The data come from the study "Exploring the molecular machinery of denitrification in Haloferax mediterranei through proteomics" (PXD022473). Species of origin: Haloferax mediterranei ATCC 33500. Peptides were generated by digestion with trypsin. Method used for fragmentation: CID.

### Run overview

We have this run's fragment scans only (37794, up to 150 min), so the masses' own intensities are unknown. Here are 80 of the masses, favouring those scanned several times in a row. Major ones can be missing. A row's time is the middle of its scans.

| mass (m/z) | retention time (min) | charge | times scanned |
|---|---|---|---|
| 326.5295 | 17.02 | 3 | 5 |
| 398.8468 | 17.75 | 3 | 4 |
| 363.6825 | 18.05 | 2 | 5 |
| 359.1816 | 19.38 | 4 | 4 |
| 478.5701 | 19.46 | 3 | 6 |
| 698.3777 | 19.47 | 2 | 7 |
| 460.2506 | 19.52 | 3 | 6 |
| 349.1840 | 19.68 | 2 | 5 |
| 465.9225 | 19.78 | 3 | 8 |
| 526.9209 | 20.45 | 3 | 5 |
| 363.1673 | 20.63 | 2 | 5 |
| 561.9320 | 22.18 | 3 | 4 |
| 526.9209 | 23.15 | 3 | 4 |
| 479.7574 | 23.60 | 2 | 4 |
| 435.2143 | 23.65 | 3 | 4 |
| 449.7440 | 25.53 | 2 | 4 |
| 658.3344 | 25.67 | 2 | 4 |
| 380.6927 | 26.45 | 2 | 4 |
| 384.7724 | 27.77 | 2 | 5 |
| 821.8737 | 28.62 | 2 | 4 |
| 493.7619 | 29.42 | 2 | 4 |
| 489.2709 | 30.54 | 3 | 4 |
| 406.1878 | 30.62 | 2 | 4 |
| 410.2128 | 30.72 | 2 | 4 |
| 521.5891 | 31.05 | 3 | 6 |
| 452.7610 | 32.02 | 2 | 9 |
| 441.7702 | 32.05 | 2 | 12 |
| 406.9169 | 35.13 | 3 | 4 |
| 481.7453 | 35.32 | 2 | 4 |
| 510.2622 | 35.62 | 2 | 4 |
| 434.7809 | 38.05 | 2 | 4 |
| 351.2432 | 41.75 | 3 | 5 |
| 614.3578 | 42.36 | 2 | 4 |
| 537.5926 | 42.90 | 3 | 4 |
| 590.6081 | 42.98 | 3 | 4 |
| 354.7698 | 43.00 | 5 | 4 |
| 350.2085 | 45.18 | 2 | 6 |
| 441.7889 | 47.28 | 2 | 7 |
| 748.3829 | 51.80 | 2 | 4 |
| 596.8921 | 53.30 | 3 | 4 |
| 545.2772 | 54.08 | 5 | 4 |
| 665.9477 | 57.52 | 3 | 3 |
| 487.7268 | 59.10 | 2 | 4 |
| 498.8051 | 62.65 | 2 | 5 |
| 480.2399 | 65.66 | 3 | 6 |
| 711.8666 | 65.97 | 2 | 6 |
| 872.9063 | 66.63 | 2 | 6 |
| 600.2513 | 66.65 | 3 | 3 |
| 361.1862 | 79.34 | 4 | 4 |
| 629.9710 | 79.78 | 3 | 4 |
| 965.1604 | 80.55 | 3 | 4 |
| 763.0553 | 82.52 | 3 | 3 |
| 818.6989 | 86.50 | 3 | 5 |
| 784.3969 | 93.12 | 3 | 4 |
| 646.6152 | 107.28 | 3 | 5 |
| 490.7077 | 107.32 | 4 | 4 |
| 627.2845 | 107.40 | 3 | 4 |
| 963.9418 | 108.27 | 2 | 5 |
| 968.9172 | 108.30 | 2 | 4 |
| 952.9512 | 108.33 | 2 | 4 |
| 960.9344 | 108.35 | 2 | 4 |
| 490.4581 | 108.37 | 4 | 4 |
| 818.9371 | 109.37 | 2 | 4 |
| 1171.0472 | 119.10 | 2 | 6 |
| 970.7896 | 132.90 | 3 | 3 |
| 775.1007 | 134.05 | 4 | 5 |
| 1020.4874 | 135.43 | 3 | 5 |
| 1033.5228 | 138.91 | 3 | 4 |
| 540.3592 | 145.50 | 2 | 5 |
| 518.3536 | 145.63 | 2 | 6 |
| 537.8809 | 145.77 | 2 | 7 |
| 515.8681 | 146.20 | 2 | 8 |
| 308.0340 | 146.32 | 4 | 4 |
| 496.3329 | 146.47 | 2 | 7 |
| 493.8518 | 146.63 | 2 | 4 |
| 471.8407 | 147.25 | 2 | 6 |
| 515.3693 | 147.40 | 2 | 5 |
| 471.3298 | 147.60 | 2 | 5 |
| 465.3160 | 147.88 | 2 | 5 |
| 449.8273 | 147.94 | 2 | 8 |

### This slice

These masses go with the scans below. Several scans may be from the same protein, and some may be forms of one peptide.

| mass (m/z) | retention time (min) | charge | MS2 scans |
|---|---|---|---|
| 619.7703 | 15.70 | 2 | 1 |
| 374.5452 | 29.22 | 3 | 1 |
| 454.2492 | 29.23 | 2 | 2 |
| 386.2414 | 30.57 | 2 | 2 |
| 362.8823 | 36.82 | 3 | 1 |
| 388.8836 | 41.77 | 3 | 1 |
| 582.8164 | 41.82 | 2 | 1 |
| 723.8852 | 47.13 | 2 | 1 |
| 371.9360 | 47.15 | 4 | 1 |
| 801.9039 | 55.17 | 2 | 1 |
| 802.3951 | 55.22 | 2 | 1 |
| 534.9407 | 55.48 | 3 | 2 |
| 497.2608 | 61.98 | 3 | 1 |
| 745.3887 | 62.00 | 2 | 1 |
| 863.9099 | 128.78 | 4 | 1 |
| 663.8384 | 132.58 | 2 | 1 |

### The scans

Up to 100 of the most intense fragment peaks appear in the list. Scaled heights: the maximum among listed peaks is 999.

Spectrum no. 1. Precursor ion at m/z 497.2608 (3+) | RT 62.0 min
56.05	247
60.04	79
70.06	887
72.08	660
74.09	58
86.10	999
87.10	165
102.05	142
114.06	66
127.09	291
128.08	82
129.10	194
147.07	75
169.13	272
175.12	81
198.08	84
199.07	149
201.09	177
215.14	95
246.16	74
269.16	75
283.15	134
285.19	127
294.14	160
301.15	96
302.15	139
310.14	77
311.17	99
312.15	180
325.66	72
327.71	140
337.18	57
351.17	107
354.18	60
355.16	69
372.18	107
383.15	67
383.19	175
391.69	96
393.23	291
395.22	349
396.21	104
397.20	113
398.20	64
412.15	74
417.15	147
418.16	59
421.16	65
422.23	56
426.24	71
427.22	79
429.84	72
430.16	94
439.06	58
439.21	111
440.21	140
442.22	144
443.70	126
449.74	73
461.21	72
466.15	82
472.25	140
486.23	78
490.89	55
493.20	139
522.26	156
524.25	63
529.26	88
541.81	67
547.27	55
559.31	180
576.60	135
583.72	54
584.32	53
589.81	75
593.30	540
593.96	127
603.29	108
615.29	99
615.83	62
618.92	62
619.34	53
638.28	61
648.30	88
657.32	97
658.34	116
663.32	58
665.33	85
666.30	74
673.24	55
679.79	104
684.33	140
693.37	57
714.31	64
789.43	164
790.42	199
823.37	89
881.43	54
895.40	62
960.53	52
Candidate sequences:
1. ESLAEK[Carbamyl]PVAEFAR: strong
Fragment assignments:
ion	m/z
Imm-L/I	86.10
Imm-P	70.06
Imm-V	72.08
y5	593.30
y7^2+	395.22
y3	393.23
b3-H2O	312.15
internal AE	201.09
b4-H2O	383.19
Imm-L/I isotope	87.10
y7	789.43
y4	522.26
b2-H2O	199.07
a1	102.05
y8-NH3^2+	472.25
b6-NH3	684.33
b12^2+	658.34
b6^2+	351.17
y1	175.12
internal K[Carbamyl]P	269.16
y2	246.16
internal EK[Carbamyl]P	398.20
y8	960.53

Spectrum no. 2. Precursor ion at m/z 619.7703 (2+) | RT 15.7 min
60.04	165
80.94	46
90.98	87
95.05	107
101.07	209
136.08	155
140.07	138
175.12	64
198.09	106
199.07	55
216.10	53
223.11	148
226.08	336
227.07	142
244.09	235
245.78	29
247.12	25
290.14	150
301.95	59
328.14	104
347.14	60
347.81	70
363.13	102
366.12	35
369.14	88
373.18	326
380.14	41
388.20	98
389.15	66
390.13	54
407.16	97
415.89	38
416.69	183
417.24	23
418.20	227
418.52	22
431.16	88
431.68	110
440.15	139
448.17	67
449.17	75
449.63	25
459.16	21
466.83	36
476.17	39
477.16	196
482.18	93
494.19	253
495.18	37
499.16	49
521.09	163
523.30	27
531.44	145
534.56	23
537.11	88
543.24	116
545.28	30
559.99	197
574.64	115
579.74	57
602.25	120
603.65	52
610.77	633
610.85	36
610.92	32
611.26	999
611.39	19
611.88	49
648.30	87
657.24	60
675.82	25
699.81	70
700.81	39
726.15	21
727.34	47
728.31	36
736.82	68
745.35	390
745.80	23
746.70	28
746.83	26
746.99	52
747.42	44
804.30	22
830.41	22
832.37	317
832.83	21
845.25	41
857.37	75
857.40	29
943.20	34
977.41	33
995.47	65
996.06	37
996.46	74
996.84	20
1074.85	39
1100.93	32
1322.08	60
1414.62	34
Candidate sequences:
1. QDYSPTEQDR: very strong
Fragment assignments:
ion	m/z
p-NH3^2+	611.26
p-H2O^2+	610.77
y6	745.35
b2-H2O	226.08
y6^2+	373.18
y7	832.37
b4	494.19
b2	244.09
y3	418.20
a1	101.07
b4-NH3	477.16
y7^2+	416.69
Imm-S	60.04
Imm-Y	136.08
y2	290.14
b2-NH3	227.07
b3	407.16
y5	648.30
b3-NH3	390.13
a2	216.10
y6-H2O	727.34
b4-H2O	476.17
y6-NH3	728.31
b7-NH3	804.30

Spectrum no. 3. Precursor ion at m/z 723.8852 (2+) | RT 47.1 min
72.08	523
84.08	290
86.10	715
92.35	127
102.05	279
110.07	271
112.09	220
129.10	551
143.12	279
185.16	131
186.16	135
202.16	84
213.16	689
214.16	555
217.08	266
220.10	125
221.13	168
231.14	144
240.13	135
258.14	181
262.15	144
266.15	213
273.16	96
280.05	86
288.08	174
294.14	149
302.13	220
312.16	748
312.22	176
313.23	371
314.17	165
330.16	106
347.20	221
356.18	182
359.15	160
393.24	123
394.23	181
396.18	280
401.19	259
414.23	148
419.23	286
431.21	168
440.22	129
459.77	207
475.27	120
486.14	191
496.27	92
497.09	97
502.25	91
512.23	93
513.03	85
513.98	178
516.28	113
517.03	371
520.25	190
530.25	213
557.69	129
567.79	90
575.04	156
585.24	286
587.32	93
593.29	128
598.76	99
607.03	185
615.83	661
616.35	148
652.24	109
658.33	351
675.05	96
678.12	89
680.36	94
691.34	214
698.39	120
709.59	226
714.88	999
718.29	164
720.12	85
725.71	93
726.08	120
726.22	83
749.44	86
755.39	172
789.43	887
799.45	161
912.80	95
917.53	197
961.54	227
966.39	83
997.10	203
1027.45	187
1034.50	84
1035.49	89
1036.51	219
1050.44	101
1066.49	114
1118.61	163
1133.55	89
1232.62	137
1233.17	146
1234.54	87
Candidate sequences:
1. ESLAEKPVAEFAR: moderate
Fragment assignments:
ion	m/z
p-H2O^2+	714.88
y7	789.43
b3-H2O	312.16
Imm-L/I	86.10
y11^2+	615.83
Imm-V	72.08
b6	658.33
a1	102.05
b2	217.08
b5	530.25
y8	917.53
b7	755.39
b5-H2O	512.23
a5	502.25

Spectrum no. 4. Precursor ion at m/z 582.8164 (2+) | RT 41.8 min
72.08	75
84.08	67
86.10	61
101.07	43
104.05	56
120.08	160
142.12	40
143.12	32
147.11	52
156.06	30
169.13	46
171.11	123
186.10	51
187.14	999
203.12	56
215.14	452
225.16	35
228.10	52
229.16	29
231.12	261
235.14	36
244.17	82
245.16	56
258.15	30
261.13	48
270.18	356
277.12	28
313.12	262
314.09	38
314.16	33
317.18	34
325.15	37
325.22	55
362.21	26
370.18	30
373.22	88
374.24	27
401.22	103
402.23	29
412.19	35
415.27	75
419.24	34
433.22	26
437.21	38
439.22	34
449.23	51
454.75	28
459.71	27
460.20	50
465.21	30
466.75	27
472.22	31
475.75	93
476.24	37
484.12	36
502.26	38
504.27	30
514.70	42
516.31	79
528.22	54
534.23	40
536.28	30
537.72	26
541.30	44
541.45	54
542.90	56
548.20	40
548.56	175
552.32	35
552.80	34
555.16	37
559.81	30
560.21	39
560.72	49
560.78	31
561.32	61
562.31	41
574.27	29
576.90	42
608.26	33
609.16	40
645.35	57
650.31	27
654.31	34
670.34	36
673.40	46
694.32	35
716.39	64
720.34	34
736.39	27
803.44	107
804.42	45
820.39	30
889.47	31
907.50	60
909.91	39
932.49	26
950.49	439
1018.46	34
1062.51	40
Candidate sequences:
1. TIFSAETK[Carbamyl]PK: strong
Fragment assignments:
ion	m/z
a2	187.14
b2	215.14
y8	950.49
Imm-F	120.08
y7	803.44
y8^2+	475.75
y2	244.17
y4	516.31
y3	415.27
y6	716.39
Imm-L/I	86.10
y5	645.35
y1	147.11
b4	449.23
b5-H2O	502.26
y8-H2O^2+	466.75
y8-H2O	932.49
b3	362.21

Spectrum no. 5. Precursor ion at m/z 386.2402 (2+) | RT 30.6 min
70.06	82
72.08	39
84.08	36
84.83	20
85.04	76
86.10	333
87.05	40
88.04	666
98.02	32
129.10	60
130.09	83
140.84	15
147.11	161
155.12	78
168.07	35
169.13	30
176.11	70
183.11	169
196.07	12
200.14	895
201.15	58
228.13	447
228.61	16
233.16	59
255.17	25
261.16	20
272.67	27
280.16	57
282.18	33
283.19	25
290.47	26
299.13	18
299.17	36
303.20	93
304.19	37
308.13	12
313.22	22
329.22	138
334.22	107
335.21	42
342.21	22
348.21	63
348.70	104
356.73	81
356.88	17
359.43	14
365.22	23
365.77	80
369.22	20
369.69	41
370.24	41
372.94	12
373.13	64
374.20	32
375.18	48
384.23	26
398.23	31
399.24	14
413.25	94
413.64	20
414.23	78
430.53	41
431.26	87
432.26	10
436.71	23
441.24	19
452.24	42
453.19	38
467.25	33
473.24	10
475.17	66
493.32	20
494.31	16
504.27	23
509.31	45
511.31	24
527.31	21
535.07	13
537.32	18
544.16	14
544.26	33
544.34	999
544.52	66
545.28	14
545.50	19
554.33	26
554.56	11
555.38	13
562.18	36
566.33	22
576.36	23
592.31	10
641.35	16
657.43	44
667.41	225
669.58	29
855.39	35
Candidate sequences:
1. NIIQGVK: very strong
Fragment assignments:
ion	m/z
y5	544.34
a2	200.14
b2	228.13
Imm-L/I	86.10
y1	147.11
y6^2+	329.22
y4-H2O	413.25
y3	303.20
y4	431.26
y1-NH3	130.09
y4-NH3	414.23
y1-H2O	129.10
y6	657.43
b4-NH3	452.24
a1	87.05
Imm-V	72.08
Imm-K-NH3	84.08
y5^2+	272.67
a3	313.22
y5-NH3	527.31

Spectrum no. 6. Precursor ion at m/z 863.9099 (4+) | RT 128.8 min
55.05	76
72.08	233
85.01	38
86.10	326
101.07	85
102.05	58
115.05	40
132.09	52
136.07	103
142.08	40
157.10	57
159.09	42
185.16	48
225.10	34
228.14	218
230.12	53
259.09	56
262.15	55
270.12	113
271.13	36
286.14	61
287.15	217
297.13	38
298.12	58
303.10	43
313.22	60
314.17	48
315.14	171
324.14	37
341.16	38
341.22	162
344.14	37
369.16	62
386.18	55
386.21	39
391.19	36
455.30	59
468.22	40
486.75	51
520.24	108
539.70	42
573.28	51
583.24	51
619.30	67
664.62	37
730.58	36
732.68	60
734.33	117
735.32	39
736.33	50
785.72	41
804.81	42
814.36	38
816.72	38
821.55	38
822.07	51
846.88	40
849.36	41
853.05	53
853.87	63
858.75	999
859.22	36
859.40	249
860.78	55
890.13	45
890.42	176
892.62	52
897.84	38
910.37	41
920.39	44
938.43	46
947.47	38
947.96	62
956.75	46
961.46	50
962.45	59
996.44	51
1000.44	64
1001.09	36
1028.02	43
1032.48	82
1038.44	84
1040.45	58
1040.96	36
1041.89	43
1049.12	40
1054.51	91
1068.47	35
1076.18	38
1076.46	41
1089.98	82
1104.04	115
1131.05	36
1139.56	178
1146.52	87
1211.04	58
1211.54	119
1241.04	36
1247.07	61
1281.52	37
Candidate sequences: none found

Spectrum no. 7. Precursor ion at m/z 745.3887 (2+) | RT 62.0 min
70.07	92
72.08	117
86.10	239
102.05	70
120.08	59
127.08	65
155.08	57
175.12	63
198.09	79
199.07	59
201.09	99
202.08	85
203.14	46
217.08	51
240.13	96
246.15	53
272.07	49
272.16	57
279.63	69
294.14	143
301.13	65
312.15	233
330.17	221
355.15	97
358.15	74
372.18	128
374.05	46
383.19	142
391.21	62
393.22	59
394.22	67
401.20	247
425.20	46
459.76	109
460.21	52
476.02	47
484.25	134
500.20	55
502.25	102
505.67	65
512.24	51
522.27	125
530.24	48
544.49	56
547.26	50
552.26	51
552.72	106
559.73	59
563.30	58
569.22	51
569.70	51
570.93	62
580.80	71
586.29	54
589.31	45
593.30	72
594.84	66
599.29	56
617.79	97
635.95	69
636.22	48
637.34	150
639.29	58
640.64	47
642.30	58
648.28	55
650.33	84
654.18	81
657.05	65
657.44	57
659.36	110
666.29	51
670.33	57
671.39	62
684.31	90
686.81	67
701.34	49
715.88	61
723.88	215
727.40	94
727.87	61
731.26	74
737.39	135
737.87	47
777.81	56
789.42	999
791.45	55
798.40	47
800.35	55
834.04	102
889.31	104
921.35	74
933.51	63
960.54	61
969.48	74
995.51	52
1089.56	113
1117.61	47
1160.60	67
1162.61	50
The same neutral mass as scan 1, in a different charge state and at about the same time. The peaks in common include that scan's y1, y3, y4, y5 and y7.
Candidate sequences:
1. ESLAEK[Carbamyl]PVAEFAR: strong
Fragment assignments:
ion	m/z
y7	789.42
b4	401.20
Imm-L/I	86.10
b3-H2O	312.15
y11^2+	637.34
b4-H2O	383.19
y4	522.27
Imm-V	72.08
y9	1089.56
a5	502.25
Imm-P	70.07
b6-NH3	684.31
y5	593.30
y10^2+	580.80
y10	1160.60
y1	175.12
Imm-F	120.08
y3	393.22
b2-H2O	199.07
internal SLA	272.16
b5-H2O	512.24
b2	217.08
b6	701.34
b5	530.24
b7	798.40

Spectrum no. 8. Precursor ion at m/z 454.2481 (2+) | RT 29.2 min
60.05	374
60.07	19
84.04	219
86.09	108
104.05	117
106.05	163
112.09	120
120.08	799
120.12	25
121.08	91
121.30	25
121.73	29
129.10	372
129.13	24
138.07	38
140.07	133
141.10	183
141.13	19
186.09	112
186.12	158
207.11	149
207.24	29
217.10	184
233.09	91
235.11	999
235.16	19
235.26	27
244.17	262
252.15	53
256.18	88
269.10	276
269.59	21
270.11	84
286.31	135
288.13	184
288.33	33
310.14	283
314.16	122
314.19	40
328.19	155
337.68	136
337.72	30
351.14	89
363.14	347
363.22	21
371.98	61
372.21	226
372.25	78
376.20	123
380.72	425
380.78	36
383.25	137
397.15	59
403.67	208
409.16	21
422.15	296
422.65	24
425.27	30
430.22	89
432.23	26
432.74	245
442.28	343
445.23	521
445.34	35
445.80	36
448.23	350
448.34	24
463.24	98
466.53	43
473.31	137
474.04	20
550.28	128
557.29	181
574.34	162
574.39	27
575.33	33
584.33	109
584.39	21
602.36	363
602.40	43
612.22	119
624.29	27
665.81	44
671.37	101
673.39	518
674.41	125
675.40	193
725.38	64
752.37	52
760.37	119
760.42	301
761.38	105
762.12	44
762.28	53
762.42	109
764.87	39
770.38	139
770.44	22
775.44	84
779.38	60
Candidate sequences:
1. FSAETKPK: very strong
Fragment assignments:
ion	m/z
b2	235.11
Imm-F	120.08
y6	673.39
y7^2+	380.72
Imm-S	60.05
y5	602.36
y7	760.42
y2	244.17
Imm-E-H2O	84.04
b2-H2O	217.10
y6-H2O^2+	328.19
a2	207.11
y4	473.31
y5-H2O	584.33
b7	761.38

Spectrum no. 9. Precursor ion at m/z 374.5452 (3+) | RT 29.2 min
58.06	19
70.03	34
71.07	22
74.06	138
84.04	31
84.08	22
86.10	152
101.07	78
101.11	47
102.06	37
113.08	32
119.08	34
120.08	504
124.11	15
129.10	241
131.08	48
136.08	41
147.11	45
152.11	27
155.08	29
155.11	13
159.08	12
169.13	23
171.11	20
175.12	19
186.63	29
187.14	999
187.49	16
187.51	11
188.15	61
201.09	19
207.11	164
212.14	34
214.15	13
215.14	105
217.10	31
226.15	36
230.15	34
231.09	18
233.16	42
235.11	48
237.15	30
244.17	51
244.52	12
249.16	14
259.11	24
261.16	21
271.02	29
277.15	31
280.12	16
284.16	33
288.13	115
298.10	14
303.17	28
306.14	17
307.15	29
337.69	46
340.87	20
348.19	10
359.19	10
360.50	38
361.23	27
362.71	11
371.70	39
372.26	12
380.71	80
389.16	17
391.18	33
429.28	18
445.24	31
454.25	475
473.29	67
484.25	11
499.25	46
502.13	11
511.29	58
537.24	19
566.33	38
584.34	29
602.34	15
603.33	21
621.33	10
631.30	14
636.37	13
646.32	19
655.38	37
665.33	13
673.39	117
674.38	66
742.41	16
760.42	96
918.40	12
Against scan 4, the neutral mass is about 43.00 Da lighter. Shared peaks include that scan's b2, y1 and y2. Shifted by that mass, divided by the ion's charge: scan 4's y3 to 372.26, y5 to 602.34, y6 to 673.39, y7 to 760.42, y8^2+ to 454.25.
Candidate sequences:
1. TIFSAETKPK: very strong
Fragment assignments:
ion	m/z
a2	187.14
Imm-F	120.08
y8^2+	454.25
y1-H2O	129.10
internal FS-CO	207.11
Imm-L/I	86.10
y1^2+	74.06
y6	673.39
internal FSA-H2O	288.13
b2	215.14
y7	760.42
y7^2+	380.71
y2	244.17
internal SA-CO	131.08
internal FS	235.11
Imm-K	101.11
y1	147.11
y7-H2O^2+	371.70
y6-H2O	655.38
Imm-E	102.06
y2-H2O	226.15
internal TK	230.15
internal FS-H2O	217.10
y8-H2O^2+	445.24
Imm-E-H2O	84.04
y5-H2O	584.34
Imm-K-NH3	84.08
internal IF	261.16
internal AE	201.09
internal FSA	306.14
y7-H2O	742.41
y5	602.34
b6-H2O	631.30
internal SA	159.08
y3	372.26
internal IFS	348.19

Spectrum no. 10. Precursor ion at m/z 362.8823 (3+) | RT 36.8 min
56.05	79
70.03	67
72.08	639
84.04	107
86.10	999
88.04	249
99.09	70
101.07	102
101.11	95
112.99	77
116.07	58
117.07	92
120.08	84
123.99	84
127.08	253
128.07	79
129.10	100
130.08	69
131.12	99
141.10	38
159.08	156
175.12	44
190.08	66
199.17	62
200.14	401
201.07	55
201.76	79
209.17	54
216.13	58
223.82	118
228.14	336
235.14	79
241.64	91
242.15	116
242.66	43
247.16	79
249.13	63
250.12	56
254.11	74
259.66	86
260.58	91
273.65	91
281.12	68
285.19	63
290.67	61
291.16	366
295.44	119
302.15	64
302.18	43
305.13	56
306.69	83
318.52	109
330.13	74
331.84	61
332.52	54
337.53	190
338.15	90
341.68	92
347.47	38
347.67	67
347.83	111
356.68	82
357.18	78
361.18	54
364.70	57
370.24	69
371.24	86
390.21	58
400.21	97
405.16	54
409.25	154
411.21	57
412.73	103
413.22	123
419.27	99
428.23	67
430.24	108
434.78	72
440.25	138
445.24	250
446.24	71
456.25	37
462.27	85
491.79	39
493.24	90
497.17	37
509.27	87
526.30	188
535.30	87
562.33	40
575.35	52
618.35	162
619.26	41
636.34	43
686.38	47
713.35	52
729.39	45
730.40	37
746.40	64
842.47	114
Relative to scan 5, the neutral mass is about 315.16 Da heavier. Recurring here: scan 5's b2. Moved by the same mass: that scan's y1 to 462.27 (y4 here), y3 to 618.35 (y6 here), y4 to 746.40 (y7 here).
Candidate sequences:
1. NIIQGVK[Carbamyl]GSK: strong
Fragment assignments:
ion	m/z
Imm-L/I	86.10
Imm-V	72.08
a2	200.14
y3	291.16
b2	228.14
y4-NH3	445.24
b5	526.30
y6	618.35
y8-NH3	842.47
Imm-Q-NH3	84.04
y1-H2O	129.10
Imm-K	101.11
b5-NH3	509.27
y4	462.27
y1-NH3	130.08
y7	746.40
y2-H2O	216.13
y7-H2O^2+	364.70
y7-NH3	729.39
internal QGVK[Carbamyl]	456.25

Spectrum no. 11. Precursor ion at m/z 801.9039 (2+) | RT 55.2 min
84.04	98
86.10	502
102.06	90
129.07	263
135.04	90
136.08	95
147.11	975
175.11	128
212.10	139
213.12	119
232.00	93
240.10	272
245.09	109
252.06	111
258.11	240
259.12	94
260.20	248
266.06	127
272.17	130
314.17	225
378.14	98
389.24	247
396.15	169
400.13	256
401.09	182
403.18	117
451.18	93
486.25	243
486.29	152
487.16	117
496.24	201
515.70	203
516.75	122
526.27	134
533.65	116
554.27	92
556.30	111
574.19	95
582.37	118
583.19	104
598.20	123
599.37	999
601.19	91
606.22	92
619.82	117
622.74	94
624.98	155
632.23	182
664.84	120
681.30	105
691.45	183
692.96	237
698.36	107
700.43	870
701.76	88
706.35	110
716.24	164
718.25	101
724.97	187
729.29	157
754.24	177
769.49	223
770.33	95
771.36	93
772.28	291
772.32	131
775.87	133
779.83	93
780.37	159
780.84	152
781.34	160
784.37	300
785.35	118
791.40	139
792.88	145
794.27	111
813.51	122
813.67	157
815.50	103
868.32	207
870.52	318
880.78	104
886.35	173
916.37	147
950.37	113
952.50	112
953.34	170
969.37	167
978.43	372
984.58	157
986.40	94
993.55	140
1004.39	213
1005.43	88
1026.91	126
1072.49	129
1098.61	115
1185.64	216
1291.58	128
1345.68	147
Candidate sequences:
1. EQC[Carbamidomethyl]SNNGITPLELK: strong
Fragment assignments:
ion	m/z
y5	599.37
y1	147.11
y6	700.43
Imm-L/I	86.10
y8	870.52
b7-H2O	772.28
b2-H2O	240.10
b3-H2O	400.13
y2	260.20
y3	389.24
b2	258.11
y11	1185.64
b8-NH3	886.35
b6-NH3	716.24
y9	984.58
y12	1345.68
p-H2O^2+	792.88
y7	813.51
y12-NH3^2+	664.84
b4-H2O	487.16
y10	1098.61
Imm-E-H2O	84.04
b9-H2O	986.40
a1	102.06

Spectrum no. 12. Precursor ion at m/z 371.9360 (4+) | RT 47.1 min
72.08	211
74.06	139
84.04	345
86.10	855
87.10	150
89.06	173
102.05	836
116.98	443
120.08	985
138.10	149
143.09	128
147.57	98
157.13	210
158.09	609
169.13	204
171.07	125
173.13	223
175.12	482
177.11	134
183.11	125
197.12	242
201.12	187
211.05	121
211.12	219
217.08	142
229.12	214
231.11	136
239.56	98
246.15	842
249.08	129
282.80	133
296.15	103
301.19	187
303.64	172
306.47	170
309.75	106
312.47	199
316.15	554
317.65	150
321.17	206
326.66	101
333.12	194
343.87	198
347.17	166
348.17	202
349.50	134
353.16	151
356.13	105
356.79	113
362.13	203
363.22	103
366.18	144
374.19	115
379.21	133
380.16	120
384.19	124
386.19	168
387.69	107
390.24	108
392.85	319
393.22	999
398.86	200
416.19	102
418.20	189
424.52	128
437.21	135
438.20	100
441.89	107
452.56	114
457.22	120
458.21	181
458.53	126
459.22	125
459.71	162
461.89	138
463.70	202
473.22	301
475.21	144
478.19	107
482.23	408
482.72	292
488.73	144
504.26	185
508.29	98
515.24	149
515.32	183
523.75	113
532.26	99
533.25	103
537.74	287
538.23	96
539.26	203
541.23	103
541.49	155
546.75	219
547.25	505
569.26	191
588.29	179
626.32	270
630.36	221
Against scan 1, this peptide measures about 5.05 Da lighter. Shared peaks include that scan's y1, y2 and y3.
Candidate sequences:
1. ESLAEKPVAEFAR with a potassium ion in place of a proton (+37.956 Da) (unlocalised): strong
Fragment assignments:
ion	m/z
y3	393.22
Imm-F	120.08
Imm-L/I	86.10
y2	246.15
a1	102.05
y1-NH3	158.09
y1	175.12
b9^2+	482.23
b9-H2O^2+	473.22
b10-H2O^2+	537.74
y11-NH3^2+	626.32
y3^2+	197.12
b10^2+	546.75
Imm-V	72.08
y4-H2O	504.26
Imm-L/I isotope	87.10
b2	217.08
y12^3+	452.56
b8-NH3^2+	438.20
b10-NH3^2+	538.23

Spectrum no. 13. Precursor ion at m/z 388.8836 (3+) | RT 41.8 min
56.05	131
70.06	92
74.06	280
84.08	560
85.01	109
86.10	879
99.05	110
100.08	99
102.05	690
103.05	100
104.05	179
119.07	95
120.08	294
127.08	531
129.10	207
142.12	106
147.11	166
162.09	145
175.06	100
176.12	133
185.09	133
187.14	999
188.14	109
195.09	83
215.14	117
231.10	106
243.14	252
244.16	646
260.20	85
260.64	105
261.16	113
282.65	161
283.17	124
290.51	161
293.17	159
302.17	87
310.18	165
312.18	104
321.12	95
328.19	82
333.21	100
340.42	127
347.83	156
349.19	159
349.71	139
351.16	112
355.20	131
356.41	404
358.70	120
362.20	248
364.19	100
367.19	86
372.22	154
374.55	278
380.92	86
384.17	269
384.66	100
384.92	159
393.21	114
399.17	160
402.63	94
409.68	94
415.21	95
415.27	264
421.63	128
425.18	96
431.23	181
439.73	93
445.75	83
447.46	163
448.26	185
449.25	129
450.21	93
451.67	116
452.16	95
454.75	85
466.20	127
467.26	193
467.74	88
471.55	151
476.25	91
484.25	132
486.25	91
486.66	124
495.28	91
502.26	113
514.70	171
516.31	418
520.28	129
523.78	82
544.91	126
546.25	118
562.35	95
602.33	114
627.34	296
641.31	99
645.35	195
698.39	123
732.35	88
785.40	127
Same neutral mass as scan 4, at another charge and at about the same time. The peaks in common include that scan's b2, b3, y1, y2, y3, y4 and y5.
Candidate sequences:
1. TIFSAETK[Carbamyl]PK: strong
Fragment assignments:
ion	m/z
a2	187.14
Imm-L/I	86.10
Imm-E	102.05
y2	244.16
Imm-K-NH3	84.08
y4	516.31
y5-H2O	627.34
Imm-F	120.08
y1^2+	74.06
y3	415.27
b3	362.20
y1-H2O	129.10
y5	645.35
b4-H2O	431.23
y1	147.11
y9^3+	355.20
b5	520.28
y6-H2O	698.39
y6^2+	358.70
b2	215.14
y7-H2O^2+	393.21
b5-H2O	502.26
Imm-P	70.06
b7-H2O	732.35
y9-NH3^2+	523.78

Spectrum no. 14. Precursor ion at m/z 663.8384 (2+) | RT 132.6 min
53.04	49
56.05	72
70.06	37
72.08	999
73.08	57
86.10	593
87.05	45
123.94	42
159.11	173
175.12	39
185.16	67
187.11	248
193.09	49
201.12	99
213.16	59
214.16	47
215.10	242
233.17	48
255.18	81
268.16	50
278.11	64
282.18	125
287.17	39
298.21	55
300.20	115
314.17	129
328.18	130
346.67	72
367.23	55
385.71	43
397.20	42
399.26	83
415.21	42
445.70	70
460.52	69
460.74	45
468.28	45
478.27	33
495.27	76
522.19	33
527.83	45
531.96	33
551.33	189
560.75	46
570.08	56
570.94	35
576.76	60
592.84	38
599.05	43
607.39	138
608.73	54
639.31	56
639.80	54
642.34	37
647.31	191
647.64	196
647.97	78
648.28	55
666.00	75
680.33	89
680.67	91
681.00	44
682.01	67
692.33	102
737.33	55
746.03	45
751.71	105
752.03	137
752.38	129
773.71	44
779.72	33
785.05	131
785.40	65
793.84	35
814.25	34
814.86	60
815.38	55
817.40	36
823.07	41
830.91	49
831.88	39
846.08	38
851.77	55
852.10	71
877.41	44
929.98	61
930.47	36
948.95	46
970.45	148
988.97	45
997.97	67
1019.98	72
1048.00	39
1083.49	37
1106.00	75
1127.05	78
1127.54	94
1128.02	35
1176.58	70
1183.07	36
Candidate sequences: unidentified

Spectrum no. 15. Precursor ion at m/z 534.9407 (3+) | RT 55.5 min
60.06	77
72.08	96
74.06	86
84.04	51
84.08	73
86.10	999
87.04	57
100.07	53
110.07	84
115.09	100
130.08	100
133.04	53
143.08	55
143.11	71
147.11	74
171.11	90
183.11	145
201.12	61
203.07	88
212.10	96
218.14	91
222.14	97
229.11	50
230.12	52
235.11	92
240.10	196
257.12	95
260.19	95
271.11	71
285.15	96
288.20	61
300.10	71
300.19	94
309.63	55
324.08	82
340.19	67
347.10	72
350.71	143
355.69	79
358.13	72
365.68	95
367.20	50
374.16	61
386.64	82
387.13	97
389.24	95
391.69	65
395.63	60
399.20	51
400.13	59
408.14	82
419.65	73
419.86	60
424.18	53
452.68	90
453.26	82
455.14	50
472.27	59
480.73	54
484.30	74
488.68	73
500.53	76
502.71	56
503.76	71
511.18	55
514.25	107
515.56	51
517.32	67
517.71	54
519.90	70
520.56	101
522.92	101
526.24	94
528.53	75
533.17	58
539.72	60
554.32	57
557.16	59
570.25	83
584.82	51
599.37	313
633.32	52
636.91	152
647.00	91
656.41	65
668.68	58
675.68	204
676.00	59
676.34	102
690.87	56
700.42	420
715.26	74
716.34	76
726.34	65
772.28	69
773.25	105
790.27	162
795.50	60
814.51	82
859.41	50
Same neutral mass as scan 11, in a different charge state and at about the same time. The peaks in common include scan 11's y1, y3, y5 and y6.
Candidate sequences:
1. EQC[Carbamidomethyl]SNNGITPLELK: strong
Fragment assignments:
ion	m/z
Imm-L/I	86.10
y6	700.42
y5	599.37
b2-H2O	240.10
b7	790.27
y6^2+	350.71
b7-NH3	773.25
internal NGI	285.15
y3	389.24
y5^2+	300.19
Imm-T	74.06
y1	147.11
y4-H2O	484.30
b6-H2O	715.26
b7-H2O	772.28
y7-H2O	795.50
b3-H2O	400.13
y11-NH3^2+	584.82

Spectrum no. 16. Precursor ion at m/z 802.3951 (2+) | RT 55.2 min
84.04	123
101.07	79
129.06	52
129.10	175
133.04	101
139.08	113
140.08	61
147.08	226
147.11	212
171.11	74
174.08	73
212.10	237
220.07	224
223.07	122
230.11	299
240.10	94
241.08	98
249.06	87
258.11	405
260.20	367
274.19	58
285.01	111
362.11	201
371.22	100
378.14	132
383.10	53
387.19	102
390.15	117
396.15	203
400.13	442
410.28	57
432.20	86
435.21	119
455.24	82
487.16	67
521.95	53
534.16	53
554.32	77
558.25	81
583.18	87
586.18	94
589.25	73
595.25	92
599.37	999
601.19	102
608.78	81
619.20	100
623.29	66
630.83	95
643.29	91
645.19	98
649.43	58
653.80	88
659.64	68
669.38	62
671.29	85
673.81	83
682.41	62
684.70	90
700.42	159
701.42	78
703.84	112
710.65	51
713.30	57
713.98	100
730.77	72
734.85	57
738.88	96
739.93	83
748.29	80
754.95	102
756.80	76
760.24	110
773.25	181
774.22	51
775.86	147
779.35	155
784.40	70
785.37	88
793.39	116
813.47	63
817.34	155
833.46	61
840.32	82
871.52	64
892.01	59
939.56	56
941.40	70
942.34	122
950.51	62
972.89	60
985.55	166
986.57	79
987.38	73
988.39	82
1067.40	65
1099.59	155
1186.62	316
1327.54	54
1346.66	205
Compared with scan 15, the neutral mass is about 0.98 Da heavier. The peaks in common include scan 15's y1, y5 and y6.
Candidate sequences:
1. EQC[Carbamidomethyl]SNN[Deamidated]GITPLELK: moderate
Fragment assignments:
ion	m/z
y5	599.37
b3-H2O	400.13
b2	258.11
y2	260.20
y11	1186.62
a2	230.11
y1	147.11
y12	1346.66
internal C[Carbamidomethyl]SN	362.11
b7-H2O	773.25
y1-H2O	129.10
y9	985.55
y6	700.42
y10	1099.59
Imm-E-H2O	84.04
a3	390.15
p-H2O^2+	793.39
b5-H2O	601.19
Imm-C(cam)	133.04
y3-H2O	371.22
b2-NH3	241.08
b2-H2O	240.10
b9-H2O isotope	988.39
internal GI	171.11
b9-H2O	987.38
b4-H2O	487.16
y6-H2O	682.41
b12-NH3	1327.54

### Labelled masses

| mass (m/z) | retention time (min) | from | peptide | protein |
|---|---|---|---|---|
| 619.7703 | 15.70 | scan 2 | QDYSPTEQDR | pstS2 |
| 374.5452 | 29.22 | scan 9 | TIFSAETKPK | pstS2 |
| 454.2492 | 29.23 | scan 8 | FSAETKPK | pstS2 |
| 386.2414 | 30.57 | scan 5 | NIIQGVK | pstS2 |
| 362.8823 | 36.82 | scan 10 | NIIQGVK[Carbamyl]GSK | pstS2 |
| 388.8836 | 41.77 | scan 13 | TIFSAETK[Carbamyl]PK | pstS2 |
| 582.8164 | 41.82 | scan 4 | TIFSAETK[Carbamyl]PK | pstS2 |
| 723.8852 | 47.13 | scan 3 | ESLAEKPVAEFAR (uncertain) | pstS2, if the peptide is right |
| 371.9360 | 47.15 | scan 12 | ESLAEKPVAEFAR plus a potassium ion in place of a proton (+37.956 Da), site not determined | pstS2 |
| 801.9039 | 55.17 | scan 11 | EQC[Carbamidomethyl]SNNGITPLELK | pstS2 |
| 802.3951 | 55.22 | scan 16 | EQC[Carbamidomethyl]SNN[Deamidated]GITPLELK (uncertain) | pstS2, if the peptide is right |
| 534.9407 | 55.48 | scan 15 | EQC[Carbamidomethyl]SNNGITPLELK | pstS2 |
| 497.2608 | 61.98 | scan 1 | ESLAEK[Carbamyl]PVAEFAR | pstS2 |
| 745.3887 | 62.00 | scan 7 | ESLAEK[Carbamyl]PVAEFAR | pstS2 |
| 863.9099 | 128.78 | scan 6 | unlabelled | - |
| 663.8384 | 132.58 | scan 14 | unlabelled | - |

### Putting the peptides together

- Scans 1, 2, 4, 5, 7, 8, 9, 10, 11, 12, 13 and 15: 7 peptides of Phosphate ABC transporter periplasmic substrate-binding protein (pstS2, I3R759). These scans cover residues 123-136, 164-173, 216-235 and 291-303 of its 344 residues. Scans 3 and 16 may belong here too.